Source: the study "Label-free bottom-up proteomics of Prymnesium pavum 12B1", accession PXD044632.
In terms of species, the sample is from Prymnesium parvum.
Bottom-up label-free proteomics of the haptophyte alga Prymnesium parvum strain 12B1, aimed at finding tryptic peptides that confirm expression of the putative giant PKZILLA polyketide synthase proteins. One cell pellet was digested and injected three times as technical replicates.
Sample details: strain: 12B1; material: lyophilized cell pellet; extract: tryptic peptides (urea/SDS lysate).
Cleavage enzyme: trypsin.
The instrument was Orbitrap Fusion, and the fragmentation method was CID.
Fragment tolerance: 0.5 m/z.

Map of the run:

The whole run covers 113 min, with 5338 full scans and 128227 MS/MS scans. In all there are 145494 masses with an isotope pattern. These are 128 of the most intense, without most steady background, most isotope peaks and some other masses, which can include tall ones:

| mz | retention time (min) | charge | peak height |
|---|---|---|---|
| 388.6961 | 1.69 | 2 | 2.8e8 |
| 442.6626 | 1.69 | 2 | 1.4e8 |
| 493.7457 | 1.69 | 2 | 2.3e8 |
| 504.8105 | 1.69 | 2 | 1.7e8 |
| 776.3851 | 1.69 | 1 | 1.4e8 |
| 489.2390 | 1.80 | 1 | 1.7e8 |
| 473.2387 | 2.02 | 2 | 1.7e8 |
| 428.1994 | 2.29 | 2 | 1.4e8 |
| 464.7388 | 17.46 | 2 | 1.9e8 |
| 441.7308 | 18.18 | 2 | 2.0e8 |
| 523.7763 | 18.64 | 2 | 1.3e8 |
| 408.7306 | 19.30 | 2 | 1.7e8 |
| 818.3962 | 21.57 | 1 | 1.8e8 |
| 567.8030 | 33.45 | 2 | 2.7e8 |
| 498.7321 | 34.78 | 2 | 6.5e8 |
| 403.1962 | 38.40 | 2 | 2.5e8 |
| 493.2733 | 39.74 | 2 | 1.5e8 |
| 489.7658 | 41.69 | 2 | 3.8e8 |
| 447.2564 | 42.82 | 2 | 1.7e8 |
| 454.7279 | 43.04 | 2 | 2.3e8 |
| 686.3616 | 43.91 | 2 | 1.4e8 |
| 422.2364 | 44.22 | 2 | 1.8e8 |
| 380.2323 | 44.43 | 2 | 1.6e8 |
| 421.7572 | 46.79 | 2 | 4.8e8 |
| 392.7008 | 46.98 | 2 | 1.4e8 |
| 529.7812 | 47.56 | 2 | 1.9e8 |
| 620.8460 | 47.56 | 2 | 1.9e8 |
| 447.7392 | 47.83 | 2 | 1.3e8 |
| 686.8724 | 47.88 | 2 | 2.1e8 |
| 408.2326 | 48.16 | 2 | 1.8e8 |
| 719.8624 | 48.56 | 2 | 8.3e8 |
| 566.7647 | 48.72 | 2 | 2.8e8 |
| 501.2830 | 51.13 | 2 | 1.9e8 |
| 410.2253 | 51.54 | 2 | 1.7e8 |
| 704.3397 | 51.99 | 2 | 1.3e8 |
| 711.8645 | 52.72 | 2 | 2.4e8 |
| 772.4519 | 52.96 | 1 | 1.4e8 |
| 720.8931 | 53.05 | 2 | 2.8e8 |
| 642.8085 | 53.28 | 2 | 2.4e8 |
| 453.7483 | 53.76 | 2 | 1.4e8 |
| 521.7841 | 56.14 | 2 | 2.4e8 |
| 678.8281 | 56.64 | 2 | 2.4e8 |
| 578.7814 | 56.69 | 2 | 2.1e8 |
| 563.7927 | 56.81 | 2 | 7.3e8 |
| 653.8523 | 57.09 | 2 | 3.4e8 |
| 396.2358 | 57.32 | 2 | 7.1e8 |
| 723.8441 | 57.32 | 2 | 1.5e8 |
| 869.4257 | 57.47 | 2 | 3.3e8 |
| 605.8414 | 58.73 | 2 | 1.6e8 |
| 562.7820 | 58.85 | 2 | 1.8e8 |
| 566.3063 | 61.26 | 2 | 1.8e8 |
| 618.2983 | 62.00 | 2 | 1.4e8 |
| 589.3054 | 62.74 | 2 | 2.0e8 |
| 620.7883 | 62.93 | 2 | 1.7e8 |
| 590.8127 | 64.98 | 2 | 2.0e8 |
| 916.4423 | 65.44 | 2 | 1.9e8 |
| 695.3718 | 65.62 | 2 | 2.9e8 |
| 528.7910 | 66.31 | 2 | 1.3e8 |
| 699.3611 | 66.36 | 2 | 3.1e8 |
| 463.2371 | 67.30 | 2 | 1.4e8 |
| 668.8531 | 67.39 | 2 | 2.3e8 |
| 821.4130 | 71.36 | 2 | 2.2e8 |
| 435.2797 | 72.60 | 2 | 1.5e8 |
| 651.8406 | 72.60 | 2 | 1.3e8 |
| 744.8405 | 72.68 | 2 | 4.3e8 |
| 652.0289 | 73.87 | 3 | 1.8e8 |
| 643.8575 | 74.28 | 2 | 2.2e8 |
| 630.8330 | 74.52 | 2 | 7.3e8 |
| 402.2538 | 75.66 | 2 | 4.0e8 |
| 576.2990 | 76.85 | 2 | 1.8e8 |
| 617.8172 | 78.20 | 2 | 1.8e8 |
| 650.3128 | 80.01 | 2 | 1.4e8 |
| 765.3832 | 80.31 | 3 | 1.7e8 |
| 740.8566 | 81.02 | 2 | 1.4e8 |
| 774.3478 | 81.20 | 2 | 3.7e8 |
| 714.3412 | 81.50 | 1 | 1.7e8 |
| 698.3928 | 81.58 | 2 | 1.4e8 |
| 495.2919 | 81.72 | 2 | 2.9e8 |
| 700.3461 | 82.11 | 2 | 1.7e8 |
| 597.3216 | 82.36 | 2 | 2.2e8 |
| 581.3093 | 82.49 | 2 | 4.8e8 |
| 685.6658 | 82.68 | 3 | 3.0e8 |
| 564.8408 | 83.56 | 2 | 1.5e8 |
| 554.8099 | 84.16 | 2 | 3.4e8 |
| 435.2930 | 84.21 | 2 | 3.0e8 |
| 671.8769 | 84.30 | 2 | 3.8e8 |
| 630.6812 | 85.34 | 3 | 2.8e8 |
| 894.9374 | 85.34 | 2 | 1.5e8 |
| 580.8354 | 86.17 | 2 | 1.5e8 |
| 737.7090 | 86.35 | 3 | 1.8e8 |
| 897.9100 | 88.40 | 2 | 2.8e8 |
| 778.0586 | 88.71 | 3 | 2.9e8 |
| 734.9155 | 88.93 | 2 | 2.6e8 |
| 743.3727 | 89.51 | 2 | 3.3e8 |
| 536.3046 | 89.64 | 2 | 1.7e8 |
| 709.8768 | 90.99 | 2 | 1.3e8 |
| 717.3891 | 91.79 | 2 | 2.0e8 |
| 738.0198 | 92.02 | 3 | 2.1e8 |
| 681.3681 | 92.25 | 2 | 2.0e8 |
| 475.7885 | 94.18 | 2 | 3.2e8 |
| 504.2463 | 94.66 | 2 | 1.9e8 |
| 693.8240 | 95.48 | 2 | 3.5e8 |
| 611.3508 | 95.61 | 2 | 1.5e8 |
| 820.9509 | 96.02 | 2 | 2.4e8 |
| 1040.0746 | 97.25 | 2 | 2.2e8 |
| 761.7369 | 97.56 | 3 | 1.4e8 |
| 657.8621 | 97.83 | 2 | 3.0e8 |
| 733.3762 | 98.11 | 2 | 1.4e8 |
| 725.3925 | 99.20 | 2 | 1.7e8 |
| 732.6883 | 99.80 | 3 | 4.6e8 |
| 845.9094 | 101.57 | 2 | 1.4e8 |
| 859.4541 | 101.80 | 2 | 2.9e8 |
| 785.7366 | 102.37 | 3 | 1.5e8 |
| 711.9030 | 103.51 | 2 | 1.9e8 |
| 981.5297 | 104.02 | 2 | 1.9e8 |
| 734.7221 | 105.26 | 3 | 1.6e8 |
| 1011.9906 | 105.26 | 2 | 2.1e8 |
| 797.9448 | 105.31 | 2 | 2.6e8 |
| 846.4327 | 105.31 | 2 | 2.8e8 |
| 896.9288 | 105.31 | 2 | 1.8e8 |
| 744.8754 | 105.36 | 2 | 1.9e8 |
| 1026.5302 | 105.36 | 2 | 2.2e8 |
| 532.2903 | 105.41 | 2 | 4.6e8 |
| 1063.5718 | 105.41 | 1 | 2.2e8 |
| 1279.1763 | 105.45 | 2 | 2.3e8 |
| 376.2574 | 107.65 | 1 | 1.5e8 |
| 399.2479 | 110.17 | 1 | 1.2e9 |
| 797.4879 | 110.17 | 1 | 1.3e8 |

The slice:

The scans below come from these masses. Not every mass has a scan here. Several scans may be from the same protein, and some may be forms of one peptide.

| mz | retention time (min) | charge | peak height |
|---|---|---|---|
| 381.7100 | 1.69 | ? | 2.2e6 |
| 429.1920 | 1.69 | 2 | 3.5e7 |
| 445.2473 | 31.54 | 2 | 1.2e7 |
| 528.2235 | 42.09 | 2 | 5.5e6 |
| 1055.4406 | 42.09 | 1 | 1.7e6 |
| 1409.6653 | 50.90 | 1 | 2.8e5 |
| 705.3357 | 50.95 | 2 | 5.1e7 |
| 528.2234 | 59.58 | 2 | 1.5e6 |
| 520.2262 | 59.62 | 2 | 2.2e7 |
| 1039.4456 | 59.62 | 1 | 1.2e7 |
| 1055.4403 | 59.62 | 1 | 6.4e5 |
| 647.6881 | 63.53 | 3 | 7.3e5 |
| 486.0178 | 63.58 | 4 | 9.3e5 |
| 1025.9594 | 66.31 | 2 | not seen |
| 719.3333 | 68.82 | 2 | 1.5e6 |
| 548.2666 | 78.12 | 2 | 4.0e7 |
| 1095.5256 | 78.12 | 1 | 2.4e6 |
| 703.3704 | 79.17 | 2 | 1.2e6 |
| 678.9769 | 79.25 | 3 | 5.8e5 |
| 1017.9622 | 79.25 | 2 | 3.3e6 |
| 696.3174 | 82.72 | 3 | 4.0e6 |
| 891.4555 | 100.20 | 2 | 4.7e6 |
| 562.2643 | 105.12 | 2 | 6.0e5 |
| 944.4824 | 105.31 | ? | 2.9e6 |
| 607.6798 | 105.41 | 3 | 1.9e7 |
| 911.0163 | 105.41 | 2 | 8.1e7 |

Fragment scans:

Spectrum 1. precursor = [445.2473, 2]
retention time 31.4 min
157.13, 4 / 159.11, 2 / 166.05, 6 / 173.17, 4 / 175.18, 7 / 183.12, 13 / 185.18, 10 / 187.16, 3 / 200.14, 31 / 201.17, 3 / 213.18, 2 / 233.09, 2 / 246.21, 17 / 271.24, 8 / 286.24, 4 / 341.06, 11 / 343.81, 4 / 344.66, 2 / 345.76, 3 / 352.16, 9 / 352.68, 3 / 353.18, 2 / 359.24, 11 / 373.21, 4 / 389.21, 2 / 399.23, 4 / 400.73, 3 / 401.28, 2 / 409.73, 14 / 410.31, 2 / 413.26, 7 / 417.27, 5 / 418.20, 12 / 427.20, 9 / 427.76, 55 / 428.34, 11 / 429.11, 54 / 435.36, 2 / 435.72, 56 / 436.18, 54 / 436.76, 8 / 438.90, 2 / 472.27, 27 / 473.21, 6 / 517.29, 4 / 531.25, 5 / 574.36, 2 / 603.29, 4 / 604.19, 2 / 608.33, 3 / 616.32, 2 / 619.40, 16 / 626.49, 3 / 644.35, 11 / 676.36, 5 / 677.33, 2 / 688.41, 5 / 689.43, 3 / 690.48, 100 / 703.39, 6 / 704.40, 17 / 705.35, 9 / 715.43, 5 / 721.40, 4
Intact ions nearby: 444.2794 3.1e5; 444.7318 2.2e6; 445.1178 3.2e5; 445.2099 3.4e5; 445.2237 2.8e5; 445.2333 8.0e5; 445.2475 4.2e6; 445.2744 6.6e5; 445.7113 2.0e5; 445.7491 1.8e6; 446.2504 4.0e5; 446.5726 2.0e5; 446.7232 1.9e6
Candidates, best first:
#1 AQAM[+15.9949]LLAR (confidence 99%)
Source protein: fructose-bisphosphate aldolase (AB1Y20_017193, A0AB34IAX9)
Fragment ions:
m/z 157.13: y1-H2O
m/z 175.18: y1
m/z 183.12: b2-NH3
m/z 200.14: b2
m/z 246.21: y2
m/z 271.24: b3
m/z 345.76: y6++
m/z 359.24: y3
m/z 409.73: y7++
m/z 418.20: b4
m/z 436.18: prec-H2O++
m/z 472.27: y4
m/z 473.21: y4 iso1
m/z 531.25: b5
m/z 619.40: y5
m/z 644.35: b6
m/z 690.48: y6
m/z 715.43: b7

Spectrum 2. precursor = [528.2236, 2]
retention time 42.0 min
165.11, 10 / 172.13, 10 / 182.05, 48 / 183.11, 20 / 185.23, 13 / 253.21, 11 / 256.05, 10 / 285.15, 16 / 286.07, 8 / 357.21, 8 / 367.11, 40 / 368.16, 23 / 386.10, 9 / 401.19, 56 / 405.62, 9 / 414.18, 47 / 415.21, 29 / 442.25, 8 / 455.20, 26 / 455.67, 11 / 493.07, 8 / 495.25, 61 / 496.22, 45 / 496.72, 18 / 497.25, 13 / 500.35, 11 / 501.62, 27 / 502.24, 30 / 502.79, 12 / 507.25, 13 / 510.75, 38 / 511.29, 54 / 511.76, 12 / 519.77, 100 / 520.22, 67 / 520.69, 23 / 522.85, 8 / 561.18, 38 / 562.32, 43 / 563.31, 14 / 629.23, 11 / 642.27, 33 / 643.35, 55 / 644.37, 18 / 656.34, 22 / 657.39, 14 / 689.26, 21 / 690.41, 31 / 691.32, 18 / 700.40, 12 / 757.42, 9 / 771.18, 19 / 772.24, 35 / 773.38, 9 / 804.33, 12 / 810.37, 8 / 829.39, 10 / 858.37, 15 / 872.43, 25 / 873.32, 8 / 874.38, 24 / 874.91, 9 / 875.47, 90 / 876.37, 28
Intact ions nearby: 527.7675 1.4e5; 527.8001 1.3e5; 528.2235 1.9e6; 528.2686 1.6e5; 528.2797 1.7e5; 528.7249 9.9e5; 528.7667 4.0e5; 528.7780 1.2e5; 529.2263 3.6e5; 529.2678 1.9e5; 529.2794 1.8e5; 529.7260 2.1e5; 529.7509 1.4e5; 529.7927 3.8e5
Candidates, best first:
#1 GNIEM[+15.9949]QGGAY (confidence 99%)
Source protein: fructose-bisphosphate aldolase (AB1Y20_017193, A0AB34IAX9)
Fragment ions:
m/z 172.13: b2
m/z 182.05: y1
m/z 253.21: y2
m/z 285.15: b3
m/z 367.11: y4
m/z 386.10: a4
m/z 414.18: b4
m/z 495.25: y5
m/z 561.18: b5
m/z 642.27: y6
m/z 689.26: b6
m/z 771.18: y7
m/z 874.38: b9

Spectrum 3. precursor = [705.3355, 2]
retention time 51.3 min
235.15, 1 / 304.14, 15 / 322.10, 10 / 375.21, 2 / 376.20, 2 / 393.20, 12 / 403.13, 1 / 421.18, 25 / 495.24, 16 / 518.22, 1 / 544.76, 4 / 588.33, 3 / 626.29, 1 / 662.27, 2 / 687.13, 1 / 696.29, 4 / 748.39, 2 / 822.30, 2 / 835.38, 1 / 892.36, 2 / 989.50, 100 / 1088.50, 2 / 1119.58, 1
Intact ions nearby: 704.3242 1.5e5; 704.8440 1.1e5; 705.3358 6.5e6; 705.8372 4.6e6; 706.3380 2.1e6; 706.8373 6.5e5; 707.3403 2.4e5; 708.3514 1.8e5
Candidates, best first:
#1 GTYVPGSC[+57.0215]PSIGSK (confidence 99%)
Source protein: fructose-bisphosphate aldolase (AB1Y20_017193, A0AB34IAX9)
Fragment ions:
m/z 304.14: b3-H2O
m/z 322.10: b3
m/z 393.20: a4
m/z 403.13: b4-H2O
m/z 421.18: b4
m/z 495.24: y10++
m/z 518.22: b5
m/z 544.76: y11++
m/z 588.33: y6
m/z 662.27: b7
m/z 696.29: prec-H2O++
m/z 748.39: y7
m/z 822.30: b8
m/z 989.50: y10
m/z 1119.58: b11

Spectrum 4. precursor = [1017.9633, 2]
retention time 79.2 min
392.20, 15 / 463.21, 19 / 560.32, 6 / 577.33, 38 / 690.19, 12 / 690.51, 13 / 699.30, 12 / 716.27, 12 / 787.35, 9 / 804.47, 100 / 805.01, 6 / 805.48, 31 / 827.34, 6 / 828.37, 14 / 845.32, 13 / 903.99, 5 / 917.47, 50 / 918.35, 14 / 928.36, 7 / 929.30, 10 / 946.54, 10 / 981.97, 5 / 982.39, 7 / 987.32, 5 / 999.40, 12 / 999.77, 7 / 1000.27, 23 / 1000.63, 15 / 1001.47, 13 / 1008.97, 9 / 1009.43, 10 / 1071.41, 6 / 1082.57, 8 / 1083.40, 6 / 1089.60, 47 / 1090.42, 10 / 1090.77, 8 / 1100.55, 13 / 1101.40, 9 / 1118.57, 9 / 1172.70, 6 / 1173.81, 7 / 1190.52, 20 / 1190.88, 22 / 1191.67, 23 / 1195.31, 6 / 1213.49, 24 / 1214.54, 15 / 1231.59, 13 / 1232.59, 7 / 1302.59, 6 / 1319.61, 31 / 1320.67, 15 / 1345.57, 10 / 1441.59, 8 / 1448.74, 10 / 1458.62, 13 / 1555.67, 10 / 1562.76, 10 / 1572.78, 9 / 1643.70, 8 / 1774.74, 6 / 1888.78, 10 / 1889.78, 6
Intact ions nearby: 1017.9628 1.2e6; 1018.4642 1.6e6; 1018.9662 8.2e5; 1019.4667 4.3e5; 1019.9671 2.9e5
Candidates, best first:
#1 LDEDNEETATLNLNAMNK (confidence 99%)
Source protein: fructose-bisphosphate aldolase (AB1Y20_017193, A0AB34IAX9)
Fragment ions:
m/z 392.20: y3
m/z 463.21: y4
m/z 560.32: y5-NH3
m/z 577.33: y5
m/z 690.51: y6
m/z 699.30: b6-NH3
m/z 716.27: b6
m/z 787.35: y7-NH3
m/z 804.47: y7
m/z 827.34: b7-H2O
m/z 828.37: b7-NH3
m/z 845.32: b7
m/z 903.99: y16++
m/z 917.47: y8
m/z 928.36: b8-H2O
m/z 929.30: b8-NH3
m/z 946.54: b8
m/z 999.40: b9-H2O
m/z 1008.97: prec-H2O++
m/z 1089.60: y10
m/z 1090.42: y10 iso1
m/z 1118.57: b10
m/z 1172.70: y11-H2O
m/z 1190.52: y11
m/z 1213.49: b11-H2O
m/z 1231.59: b11
m/z 1232.59: b11 iso1
m/z 1302.59: y12-NH3
m/z 1319.61: y12
m/z 1320.67: y12 iso1
m/z 1345.57: b12
m/z 1441.59: b13-NH3
m/z 1448.74: y13
m/z 1458.62: b13
m/z 1555.67: b14-NH3
m/z 1562.76: y14
m/z 1572.78: b14
m/z 1643.70: b15
m/z 1774.74: b16
m/z 1888.78: b17
m/z 1889.78: b17 iso1

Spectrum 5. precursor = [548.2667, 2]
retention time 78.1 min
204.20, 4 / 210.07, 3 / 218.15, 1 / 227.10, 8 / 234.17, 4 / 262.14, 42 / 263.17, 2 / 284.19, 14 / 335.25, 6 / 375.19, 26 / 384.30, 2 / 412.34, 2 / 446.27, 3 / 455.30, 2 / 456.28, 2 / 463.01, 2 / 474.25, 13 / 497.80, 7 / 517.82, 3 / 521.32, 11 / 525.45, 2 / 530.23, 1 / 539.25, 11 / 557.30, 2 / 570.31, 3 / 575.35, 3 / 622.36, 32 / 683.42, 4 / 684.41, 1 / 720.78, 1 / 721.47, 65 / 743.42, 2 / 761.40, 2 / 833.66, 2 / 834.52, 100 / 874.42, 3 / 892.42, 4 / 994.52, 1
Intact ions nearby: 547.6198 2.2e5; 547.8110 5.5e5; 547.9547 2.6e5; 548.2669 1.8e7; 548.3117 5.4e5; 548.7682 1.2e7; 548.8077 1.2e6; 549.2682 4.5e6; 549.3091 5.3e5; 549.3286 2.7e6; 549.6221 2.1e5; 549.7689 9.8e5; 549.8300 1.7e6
Candidates, best first:
#1 TC[+57.0215]IVTWMGK (confidence 99%)
Source protein: fructose-bisphosphate aldolase (AB1Y20_017193, A0AB34IAX9)
Fragment ions:
m/z 204.20: y2
m/z 234.17: a2
m/z 262.14: b2
m/z 335.25: y3
m/z 375.19: b3
m/z 446.27: a4
m/z 474.25: b4
m/z 497.80: y8++
m/z 521.32: y4
m/z 539.25: prec-H2O++
m/z 557.30: b5-H2O
m/z 575.35: b5
m/z 622.36: y5
m/z 721.47: y6
m/z 743.42: b6-H2O
m/z 761.40: b6
m/z 834.52: y7
m/z 874.42: b7-H2O
m/z 892.42: b7

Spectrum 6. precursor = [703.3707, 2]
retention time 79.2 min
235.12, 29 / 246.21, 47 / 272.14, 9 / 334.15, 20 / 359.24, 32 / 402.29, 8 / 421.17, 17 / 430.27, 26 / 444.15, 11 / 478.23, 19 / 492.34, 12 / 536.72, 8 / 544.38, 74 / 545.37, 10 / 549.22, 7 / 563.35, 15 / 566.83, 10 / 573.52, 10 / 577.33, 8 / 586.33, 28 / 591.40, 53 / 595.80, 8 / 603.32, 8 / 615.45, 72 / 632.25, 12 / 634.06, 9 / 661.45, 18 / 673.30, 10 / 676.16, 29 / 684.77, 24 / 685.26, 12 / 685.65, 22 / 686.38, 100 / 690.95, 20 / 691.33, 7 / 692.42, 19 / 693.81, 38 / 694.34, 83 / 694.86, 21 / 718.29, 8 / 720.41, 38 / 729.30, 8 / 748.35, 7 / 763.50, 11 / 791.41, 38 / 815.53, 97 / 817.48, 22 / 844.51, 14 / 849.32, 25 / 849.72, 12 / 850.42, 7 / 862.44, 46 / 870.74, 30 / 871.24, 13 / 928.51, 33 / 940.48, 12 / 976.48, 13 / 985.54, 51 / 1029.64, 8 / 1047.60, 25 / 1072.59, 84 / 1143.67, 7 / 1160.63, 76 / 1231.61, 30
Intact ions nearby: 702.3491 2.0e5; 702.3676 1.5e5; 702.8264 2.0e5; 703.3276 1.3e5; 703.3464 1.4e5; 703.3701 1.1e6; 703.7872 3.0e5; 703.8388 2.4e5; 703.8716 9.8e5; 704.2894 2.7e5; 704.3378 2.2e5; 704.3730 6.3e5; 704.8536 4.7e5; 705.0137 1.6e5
Candidates, best first:
#1 AYVSGLEAANALAR (confidence 99%)
Source protein: Amine oxidase domain-containing protein (AB1Y20_009483, A0AB34K0F5)
Fragment ions:
m/z 235.12: b2
m/z 246.21: y2
m/z 334.15: b3
m/z 359.24: y3
m/z 421.17: b4
m/z 430.27: y4
m/z 478.23: b5
m/z 536.72: y11++
m/z 544.38: y5
m/z 545.37: y5 iso1
m/z 563.35: a6
m/z 586.33: y12++
m/z 591.40: b6
m/z 615.45: y6
m/z 686.38: y7
m/z 692.42: a7
m/z 694.34: prec-H2O++
m/z 720.41: b7
m/z 791.41: b8
m/z 815.53: y8
m/z 844.51: b9-H2O
m/z 862.44: b9
m/z 928.51: y9
m/z 976.48: b10
m/z 985.54: y10
m/z 1029.64: b11-H2O
m/z 1047.60: b11
m/z 1072.59: y11
m/z 1143.67: b12-NH3
m/z 1160.63: b12
m/z 1231.61: b13

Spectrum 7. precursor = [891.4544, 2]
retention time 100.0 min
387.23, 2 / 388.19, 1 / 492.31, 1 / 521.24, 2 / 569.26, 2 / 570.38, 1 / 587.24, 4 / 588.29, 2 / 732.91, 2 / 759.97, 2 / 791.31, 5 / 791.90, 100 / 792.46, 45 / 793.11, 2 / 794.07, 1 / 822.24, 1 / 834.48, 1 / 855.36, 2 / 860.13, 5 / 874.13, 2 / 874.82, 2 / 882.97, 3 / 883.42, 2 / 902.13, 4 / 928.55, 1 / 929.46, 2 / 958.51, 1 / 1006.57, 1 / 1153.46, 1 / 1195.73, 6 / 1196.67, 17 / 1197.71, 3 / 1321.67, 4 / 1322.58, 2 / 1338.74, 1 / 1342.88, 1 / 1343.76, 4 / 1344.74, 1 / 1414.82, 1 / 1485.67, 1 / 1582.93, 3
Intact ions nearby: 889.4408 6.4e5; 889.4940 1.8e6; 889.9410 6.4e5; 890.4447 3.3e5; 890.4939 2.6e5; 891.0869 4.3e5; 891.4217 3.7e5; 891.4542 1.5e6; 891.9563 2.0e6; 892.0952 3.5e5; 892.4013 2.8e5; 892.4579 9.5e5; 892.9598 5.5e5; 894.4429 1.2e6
Candidates, best first:
#1 TVPAAM[+15.9949]PGIFFLSGETK (confidence 90%)
Source protein: fructose-bisphosphate aldolase (AB1Y20_017193, A0AB34IAX9)
Fragment ions:
m/z 521.24: y5
m/z 569.26: b6-H2O
m/z 587.24: b6
m/z 791.90: y15++
m/z 1195.73: y11

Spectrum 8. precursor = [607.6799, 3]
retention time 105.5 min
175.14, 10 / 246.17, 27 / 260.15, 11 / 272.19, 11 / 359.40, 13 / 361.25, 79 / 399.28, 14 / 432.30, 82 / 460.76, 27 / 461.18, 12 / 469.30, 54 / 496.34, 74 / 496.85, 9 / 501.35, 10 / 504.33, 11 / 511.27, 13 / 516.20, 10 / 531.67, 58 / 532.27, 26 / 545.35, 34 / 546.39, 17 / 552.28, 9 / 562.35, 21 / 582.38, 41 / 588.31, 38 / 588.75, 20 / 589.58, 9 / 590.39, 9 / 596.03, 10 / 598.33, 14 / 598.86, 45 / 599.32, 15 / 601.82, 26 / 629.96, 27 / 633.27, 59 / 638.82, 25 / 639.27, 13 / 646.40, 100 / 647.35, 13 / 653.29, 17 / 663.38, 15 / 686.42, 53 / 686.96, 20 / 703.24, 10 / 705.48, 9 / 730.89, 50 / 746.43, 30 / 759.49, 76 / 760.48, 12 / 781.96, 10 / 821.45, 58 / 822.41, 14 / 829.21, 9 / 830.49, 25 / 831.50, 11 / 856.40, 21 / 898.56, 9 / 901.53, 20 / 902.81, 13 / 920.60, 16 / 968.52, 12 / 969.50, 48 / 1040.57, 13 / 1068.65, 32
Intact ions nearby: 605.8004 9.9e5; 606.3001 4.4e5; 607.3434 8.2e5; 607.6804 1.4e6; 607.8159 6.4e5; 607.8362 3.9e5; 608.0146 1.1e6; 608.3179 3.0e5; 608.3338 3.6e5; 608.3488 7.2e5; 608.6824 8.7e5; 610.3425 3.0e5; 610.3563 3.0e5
Candidates, best first:
#1 APTEPPEVVAALTLATLK (confidence 99%)
Source protein: fructose-bisphosphate aldolase (AB1Y20_017193, A0AB34IAX9)
Fragment ions:
m/z 260.15: y2
m/z 361.25: y3
m/z 399.28: b4
m/z 432.30: y4
m/z 460.76: b9++
m/z 496.34: b10++ or b5
m/z 531.67: b11++
m/z 545.35: y5
m/z 546.39: y5 iso1
m/z 588.31: b12++
m/z 601.82: prec-H2O+++
m/z 629.96: b13-H2O++
m/z 638.82: b13++
m/z 646.40: y6
m/z 647.35: y6 iso1
m/z 663.38: y13++
m/z 686.42: b14-H2O++
m/z 730.89: b15++
m/z 759.49: y7
m/z 760.48: y7 iso1
m/z 821.45: b8
m/z 822.41: b8 iso1
m/z 829.21: b17-H2O++
m/z 830.49: y8
m/z 831.50: y8 iso1
m/z 901.53: y9
m/z 920.60: b9

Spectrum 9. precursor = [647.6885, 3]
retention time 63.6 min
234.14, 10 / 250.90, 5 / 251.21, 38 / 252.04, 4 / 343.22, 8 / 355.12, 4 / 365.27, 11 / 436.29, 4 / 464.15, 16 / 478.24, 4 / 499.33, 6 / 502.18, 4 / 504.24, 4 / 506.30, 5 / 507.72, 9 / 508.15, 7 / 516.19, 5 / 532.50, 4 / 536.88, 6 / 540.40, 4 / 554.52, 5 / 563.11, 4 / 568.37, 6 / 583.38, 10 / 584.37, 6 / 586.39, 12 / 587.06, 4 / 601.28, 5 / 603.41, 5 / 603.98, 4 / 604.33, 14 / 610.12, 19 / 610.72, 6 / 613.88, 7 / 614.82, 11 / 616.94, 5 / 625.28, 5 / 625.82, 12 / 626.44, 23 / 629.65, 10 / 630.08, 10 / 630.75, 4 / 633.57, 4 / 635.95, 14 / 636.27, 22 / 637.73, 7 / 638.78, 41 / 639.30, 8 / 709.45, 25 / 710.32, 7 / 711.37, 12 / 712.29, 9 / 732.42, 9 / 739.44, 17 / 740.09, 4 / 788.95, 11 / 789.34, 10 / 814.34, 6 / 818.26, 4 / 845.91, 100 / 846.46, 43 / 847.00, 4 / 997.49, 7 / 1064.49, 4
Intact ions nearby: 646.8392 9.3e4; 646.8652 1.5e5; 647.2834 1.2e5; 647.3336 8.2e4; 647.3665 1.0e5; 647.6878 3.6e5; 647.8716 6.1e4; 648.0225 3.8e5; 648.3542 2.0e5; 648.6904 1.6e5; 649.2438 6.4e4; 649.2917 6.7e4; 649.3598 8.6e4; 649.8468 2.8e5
Candidates, best first:
#1 LHNVYLEGAVLKPNM[+15.9949]VK (confidence 99%)
Source protein: fructose-bisphosphate aldolase (AB1Y20_017193, A0AB34IAX9)
Fragment ions:
m/z 251.21: b2
m/z 365.27: b3
m/z 464.15: b8++ or b4
m/z 536.88: y10++
m/z 586.39: y5-H2O
m/z 604.33: y5
m/z 732.42: y6
m/z 739.44: y13++
m/z 788.95: y14++
m/z 845.91: y15++
m/z 997.49: b9

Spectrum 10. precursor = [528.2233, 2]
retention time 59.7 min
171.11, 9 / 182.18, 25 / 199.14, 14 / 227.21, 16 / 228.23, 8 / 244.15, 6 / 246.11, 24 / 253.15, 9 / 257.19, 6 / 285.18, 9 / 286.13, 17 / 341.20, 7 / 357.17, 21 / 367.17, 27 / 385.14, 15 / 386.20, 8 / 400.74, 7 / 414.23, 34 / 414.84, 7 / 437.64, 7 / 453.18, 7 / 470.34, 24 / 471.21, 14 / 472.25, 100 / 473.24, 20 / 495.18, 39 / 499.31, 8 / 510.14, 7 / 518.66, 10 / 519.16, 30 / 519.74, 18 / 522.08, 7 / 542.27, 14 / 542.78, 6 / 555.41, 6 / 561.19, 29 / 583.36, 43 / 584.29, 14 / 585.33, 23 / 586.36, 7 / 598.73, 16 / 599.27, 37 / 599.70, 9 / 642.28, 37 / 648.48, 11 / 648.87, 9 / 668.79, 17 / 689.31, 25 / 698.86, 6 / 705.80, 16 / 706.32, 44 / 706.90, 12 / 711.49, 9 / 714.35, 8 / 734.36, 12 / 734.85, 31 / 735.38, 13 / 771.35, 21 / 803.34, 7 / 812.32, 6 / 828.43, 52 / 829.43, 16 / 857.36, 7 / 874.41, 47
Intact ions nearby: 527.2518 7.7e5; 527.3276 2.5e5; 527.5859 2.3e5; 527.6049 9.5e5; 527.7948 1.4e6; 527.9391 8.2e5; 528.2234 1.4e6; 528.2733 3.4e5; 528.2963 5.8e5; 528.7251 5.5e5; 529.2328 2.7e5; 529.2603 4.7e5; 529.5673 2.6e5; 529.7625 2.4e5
The same precursor as scan 2, but 18 min later. Recurring here: that scan's b6, b9, y1, y2, y4, y5, y6 and y7.
Candidates, best first:
#1 GNIEM[+15.9949]QGGAY (confidence 99%)
Source protein: fructose-bisphosphate aldolase (AB1Y20_017193, A0AB34IAX9)
Fragment ions:
m/z 182.18: y1
m/z 253.15: y2
m/z 257.19: a3
m/z 285.18: b3
m/z 367.17: y4
m/z 414.23: b4
m/z 495.18: y5
m/z 519.16: prec-H2O++
m/z 561.19: b5
m/z 642.28: y6
m/z 689.31: b6
m/z 771.35: y7
m/z 803.34: b8
m/z 857.36: b9-NH3
m/z 874.41: b9

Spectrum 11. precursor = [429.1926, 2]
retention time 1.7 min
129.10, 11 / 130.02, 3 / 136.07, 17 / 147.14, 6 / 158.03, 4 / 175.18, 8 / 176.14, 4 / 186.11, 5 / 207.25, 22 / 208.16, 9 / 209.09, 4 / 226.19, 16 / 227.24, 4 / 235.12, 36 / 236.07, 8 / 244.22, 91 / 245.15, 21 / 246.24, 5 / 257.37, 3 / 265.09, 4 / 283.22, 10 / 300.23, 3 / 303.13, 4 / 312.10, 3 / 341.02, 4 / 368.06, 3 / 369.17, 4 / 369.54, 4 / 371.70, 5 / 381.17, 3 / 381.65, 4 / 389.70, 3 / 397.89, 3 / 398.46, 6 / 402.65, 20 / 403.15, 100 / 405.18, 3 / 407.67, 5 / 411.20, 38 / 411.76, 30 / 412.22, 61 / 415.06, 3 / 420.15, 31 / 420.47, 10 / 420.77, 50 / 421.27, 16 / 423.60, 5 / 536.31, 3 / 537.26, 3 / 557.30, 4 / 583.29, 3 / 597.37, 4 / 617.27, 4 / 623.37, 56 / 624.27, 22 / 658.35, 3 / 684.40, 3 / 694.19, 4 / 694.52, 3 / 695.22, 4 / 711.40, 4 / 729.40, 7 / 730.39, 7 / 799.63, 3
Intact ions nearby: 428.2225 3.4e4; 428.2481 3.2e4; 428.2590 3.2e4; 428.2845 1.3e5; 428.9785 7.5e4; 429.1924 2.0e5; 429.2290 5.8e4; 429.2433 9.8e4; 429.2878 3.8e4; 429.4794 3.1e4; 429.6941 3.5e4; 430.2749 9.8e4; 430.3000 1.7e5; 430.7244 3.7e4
Candidates, best first:
#1 YASTC[+57.0215]QK (confidence 90%)
Source protein: fructose-bisphosphate aldolase (AB1Y20_017193, A0AB34IAX9)
Fragment ions:
m/z 129.10: y1-H2O
m/z 147.14: y1
m/z 207.25: a2
m/z 235.12: b2
m/z 405.18: b4-H2O
m/z 420.15: prec-H2O++
m/z 536.31: y4
m/z 583.29: b5
m/z 623.37: y5
m/z 624.27: y5 iso1
m/z 711.40: b6

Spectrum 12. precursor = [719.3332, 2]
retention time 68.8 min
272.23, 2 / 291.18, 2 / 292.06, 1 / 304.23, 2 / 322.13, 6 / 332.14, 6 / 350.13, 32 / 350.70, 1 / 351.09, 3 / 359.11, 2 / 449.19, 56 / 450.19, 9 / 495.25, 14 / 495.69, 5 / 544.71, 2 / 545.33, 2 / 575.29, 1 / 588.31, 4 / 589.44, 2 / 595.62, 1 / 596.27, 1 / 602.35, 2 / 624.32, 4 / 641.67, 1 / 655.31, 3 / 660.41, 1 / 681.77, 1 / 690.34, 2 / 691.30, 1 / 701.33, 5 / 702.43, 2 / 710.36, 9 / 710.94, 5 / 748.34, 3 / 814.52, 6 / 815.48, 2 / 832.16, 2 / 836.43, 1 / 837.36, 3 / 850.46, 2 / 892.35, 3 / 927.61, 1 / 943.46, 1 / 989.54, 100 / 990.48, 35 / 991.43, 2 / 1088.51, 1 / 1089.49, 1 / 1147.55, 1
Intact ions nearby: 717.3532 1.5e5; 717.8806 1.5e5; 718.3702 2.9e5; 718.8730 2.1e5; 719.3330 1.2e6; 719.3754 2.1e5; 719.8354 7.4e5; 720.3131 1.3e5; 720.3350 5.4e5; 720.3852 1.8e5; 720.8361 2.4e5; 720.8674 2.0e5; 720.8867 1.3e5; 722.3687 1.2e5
Candidates, best first:
#1 [+27.9949]-GTYVPGSC[+57.0215]PSIGSK (confidence 40%)
Source protein: fructose-bisphosphate aldolase (AB1Y20_017193, A0AB34IAX9), if the peptide is right
Fragment ions:
m/z 291.18: y3
m/z 322.13: a3
m/z 332.14: b3-H2O
m/z 350.13: b3
m/z 449.19: b4
m/z 450.19: b4 iso1
m/z 495.25: y10++
m/z 588.31: y6
m/z 589.44: y6 iso1
m/z 690.34: b7
m/z 710.36: prec-H2O++
m/z 748.34: y7
m/z 892.35: y9
m/z 989.54: y10
m/z 990.48: y10 iso1

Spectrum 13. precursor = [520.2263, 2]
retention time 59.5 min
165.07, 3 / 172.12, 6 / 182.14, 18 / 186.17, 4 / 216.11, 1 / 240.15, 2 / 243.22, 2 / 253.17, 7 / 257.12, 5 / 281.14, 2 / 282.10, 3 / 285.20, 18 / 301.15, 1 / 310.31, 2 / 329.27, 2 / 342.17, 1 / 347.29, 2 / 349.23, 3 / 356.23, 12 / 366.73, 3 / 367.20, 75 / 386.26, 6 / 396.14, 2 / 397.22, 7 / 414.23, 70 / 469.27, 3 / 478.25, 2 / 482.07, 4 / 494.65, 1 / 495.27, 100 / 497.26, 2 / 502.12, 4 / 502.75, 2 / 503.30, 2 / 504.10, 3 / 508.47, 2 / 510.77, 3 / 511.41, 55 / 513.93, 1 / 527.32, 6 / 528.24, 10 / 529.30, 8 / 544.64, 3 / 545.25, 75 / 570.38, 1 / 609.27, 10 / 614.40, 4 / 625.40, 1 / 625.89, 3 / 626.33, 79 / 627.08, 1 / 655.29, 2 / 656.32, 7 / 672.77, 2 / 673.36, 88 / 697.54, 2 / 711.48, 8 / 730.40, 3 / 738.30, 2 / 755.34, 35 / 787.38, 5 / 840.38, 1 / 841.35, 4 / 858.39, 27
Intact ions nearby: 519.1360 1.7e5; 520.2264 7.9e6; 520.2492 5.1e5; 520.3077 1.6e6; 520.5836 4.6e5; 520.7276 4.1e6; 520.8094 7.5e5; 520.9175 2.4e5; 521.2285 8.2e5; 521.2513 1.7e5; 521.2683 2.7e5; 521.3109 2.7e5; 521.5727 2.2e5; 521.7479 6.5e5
Compared with scan 10, this peptide measures about 15.99 Da lighter. Recurring here: scan 10's b3, b4, y1, y2, y4 and y5. Moved by the same mass: scan 10's b5 to 545.25, b6 to 673.36, b8 to 787.38, b9 to 858.39, y6 to 626.33.
Candidates, best first:
#1 GNIEMQGGAY (confidence 99%)
Source protein: fructose-bisphosphate aldolase (AB1Y20_017193, A0AB34IAX9)
Fragment ions:
m/z 172.12: b2
m/z 182.14: y1
m/z 253.17: y2
m/z 257.12: a3
m/z 285.20: b3
m/z 310.31: y3
m/z 349.23: y4-H2O
m/z 367.20: y4
m/z 386.26: a4
m/z 397.22: b4-NH3
m/z 414.23: b4
m/z 495.27: y5
m/z 511.41: prec-H2O++
m/z 527.32: b5-H2O
m/z 528.24: b5-NH3
m/z 545.25: b5
m/z 609.27: y6-NH3
m/z 626.33: y6
m/z 655.29: b6-H2O
m/z 656.32: b6-NH3
m/z 673.36: b6
m/z 730.40: b7
m/z 738.30: y7-NH3
m/z 755.34: y7
m/z 787.38: b8
m/z 841.35: b9-NH3
m/z 858.39: b9

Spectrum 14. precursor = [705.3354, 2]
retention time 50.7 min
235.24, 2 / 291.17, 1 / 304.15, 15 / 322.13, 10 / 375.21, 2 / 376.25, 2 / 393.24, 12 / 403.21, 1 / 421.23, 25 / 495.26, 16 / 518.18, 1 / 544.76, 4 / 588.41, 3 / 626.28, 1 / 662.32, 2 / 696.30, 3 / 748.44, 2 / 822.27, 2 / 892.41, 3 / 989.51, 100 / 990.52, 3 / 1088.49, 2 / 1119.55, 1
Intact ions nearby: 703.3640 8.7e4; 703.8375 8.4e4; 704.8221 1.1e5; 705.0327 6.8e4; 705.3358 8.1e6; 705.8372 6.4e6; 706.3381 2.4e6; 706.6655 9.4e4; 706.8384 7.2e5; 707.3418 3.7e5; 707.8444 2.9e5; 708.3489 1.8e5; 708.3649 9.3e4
Same precursor as scan 3. Recurring here: scan 3's b7, b8, b11, y6, y7, y10, y10++ and y11++.
Candidates, best first:
#1 GTYVPGSC[+57.0215]PSIGSK (confidence 99%)
Source protein: fructose-bisphosphate aldolase (AB1Y20_017193, A0AB34IAX9)
Fragment ions:
m/z 291.17: y3
m/z 304.15: b3-H2O
m/z 322.13: b3
m/z 393.24: a4
m/z 403.21: b4-H2O
m/z 421.23: b4
m/z 495.26: y10++
m/z 544.76: y11++
m/z 588.41: y6
m/z 662.32: b7
m/z 696.30: prec-H2O++
m/z 748.44: y7
m/z 822.27: b8
m/z 892.41: y9
m/z 989.51: y10
m/z 990.52: y10 iso1
m/z 1119.55: b11

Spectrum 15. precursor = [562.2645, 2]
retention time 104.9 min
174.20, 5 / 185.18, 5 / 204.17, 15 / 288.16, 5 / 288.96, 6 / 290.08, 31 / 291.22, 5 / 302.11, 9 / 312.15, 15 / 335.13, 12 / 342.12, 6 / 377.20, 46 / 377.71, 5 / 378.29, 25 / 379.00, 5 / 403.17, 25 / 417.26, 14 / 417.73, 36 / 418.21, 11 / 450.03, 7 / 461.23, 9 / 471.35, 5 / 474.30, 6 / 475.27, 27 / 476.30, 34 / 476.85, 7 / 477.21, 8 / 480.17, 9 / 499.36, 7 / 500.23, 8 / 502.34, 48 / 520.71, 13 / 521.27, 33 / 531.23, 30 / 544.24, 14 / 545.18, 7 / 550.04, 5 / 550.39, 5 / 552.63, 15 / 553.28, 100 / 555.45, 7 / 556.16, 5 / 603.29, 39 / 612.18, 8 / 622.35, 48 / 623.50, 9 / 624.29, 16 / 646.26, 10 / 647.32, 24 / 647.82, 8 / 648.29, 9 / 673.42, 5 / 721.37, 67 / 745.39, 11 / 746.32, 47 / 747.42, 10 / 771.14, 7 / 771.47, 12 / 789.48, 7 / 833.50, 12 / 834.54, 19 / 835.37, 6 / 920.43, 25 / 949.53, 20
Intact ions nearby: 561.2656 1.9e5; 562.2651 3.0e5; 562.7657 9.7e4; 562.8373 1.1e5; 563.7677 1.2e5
Relative to scan 5, this peptide measures about 28.00 Da heavier. Recurring here: scan 5's y2, y3, y4, y5, y6 and y7. Shifted by that mass: scan 5's b2 to 290.08, b3 to 403.17, b4 to 502.34, b5 to 603.29, b6 to 789.48.
Candidates, best first:
#1 [+27.9949]-TC[+57.0215]IVTWMGK (confidence 90%)
Source protein: fructose-bisphosphate aldolase (AB1Y20_017193, A0AB34IAX9)
Fragment ions:
m/z 204.17: y2
m/z 290.08: b2
m/z 312.15: y5++
m/z 335.13: y3
m/z 403.17: b3
m/z 417.73: y7++
m/z 474.30: a4
m/z 502.34: b4
m/z 521.27: y4
m/z 553.28: prec-H2O++
m/z 603.29: b5
m/z 622.35: y5
m/z 623.50: y5 iso1
m/z 721.37: y6
m/z 771.47: b6-H2O
m/z 789.48: b6
m/z 834.54: y7
m/z 835.37: y7 iso1
m/z 920.43: b7

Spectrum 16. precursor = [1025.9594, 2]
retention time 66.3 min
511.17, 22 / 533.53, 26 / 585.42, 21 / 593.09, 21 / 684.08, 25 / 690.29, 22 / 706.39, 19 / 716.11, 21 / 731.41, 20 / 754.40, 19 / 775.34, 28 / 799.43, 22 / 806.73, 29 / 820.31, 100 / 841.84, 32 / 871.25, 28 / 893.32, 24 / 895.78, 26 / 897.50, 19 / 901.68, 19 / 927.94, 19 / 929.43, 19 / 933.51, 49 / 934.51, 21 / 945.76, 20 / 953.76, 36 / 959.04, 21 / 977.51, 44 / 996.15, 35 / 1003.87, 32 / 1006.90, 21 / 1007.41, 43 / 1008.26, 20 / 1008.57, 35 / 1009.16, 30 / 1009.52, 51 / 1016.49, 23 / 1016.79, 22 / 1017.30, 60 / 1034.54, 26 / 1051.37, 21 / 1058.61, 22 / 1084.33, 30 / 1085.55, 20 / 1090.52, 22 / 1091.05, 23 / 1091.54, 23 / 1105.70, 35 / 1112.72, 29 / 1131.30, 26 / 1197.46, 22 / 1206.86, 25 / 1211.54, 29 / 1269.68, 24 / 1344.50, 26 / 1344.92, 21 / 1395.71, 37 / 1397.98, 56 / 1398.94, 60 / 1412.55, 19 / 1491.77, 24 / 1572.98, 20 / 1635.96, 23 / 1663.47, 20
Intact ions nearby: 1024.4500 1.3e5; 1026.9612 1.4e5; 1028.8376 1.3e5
Relative to scan 4, this peptide measures about 15.99 Da heavier. Recurring here: that scan's b6. Shifted by that mass: scan 4's y5 to 593.09, y6 to 706.39, y7 to 820.31, y8 to 933.51, y10 to 1105.70.
Candidates, best first:
#1 LDEDNEETATLNLNAM[+15.9949]NK (confidence 99%)
Source protein: fructose-bisphosphate aldolase (AB1Y20_017193, A0AB34IAX9)
Fragment ions:
m/z 593.09: y5
m/z 706.39: y6
m/z 716.11: b6
m/z 820.31: y7
m/z 929.43: b8-NH3
m/z 933.51: y8
m/z 934.51: y8 iso1
m/z 1034.54: y9
m/z 1105.70: y10
m/z 1206.86: y11

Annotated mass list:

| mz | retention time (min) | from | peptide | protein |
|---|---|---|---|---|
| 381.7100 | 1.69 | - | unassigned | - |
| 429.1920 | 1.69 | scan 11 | YASTC[+57.0215]QK | fructose-bisphosphate aldolase (A0AB34IAX9) |
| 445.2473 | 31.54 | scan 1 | AQAM[+15.9949]LLAR | fructose-bisphosphate aldolase (A0AB34IAX9) |
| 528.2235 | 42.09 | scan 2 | GNIEM[+15.9949]QGGAY | fructose-bisphosphate aldolase (A0AB34IAX9) |
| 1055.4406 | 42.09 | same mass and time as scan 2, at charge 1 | GNIEM[+15.9949]QGGAY | fructose-bisphosphate aldolase (A0AB34IAX9) |
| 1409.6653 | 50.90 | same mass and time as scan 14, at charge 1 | GTYVPGSC[+57.0215]PSIGSK | fructose-bisphosphate aldolase (A0AB34IAX9) |
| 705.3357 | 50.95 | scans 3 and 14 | GTYVPGSC[+57.0215]PSIGSK | fructose-bisphosphate aldolase (A0AB34IAX9) |
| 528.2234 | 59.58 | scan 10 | GNIEM[+15.9949]QGGAY | fructose-bisphosphate aldolase (A0AB34IAX9) |
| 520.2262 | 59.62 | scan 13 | GNIEMQGGAY | fructose-bisphosphate aldolase (A0AB34IAX9) |
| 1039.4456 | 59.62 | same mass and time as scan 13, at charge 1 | GNIEMQGGAY | fructose-bisphosphate aldolase (A0AB34IAX9) |
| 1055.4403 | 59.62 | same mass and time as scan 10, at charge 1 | GNIEM[+15.9949]QGGAY | fructose-bisphosphate aldolase (A0AB34IAX9) |
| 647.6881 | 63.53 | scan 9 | LHNVYLEGAVLKPNM[+15.9949]VK | fructose-bisphosphate aldolase (A0AB34IAX9) |
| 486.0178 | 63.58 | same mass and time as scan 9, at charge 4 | LHNVYLEGAVLKPNM[+15.9949]VK | fructose-bisphosphate aldolase (A0AB34IAX9) |
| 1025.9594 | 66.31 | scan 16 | LDEDNEETATLNLNAM[+15.9949]NK | fructose-bisphosphate aldolase (A0AB34IAX9) |
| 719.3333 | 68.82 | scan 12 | [+27.9949]-GTYVPGSC[+57.0215]PSIGSK (only a guess) | fructose-bisphosphate aldolase (A0AB34IAX9), if the peptide is right |
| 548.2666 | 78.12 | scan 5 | TC[+57.0215]IVTWMGK | fructose-bisphosphate aldolase (A0AB34IAX9) |
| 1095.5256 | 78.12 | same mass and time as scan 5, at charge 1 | TC[+57.0215]IVTWMGK | fructose-bisphosphate aldolase (A0AB34IAX9) |
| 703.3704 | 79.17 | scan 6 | AYVSGLEAANALAR | Amine oxidase domain-containing protein (A0AB34K0F5) |
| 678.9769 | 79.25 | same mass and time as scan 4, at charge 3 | LDEDNEETATLNLNAMNK | fructose-bisphosphate aldolase (A0AB34IAX9) |
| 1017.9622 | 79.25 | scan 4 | LDEDNEETATLNLNAMNK | fructose-bisphosphate aldolase (A0AB34IAX9) |
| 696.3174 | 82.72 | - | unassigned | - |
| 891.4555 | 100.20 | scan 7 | TVPAAM[+15.9949]PGIFFLSGETK | fructose-bisphosphate aldolase (A0AB34IAX9) |
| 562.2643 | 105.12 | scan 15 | [+27.9949]-TC[+57.0215]IVTWMGK | fructose-bisphosphate aldolase (A0AB34IAX9) |
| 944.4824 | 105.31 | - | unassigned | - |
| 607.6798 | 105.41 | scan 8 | APTEPPEVVAALTLATLK | fructose-bisphosphate aldolase (A0AB34IAX9) |
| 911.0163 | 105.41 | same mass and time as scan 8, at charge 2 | APTEPPEVVAALTLATLK | fructose-bisphosphate aldolase (A0AB34IAX9) |

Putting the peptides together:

- Scans 1, 2, 3, 4, 5, 7, 8, 9, 10, 11, 13, 14, 15 and 16: 9 peptides of fructose-bisphosphate aldolase (AB1Y20_017193, A0AB34IAX9). These scans cover residues 189-195, 234-250, 255-272, 274-308, 326-334, 341-348 and 358-381 of its 381 residues. Scan 12 may belong here too.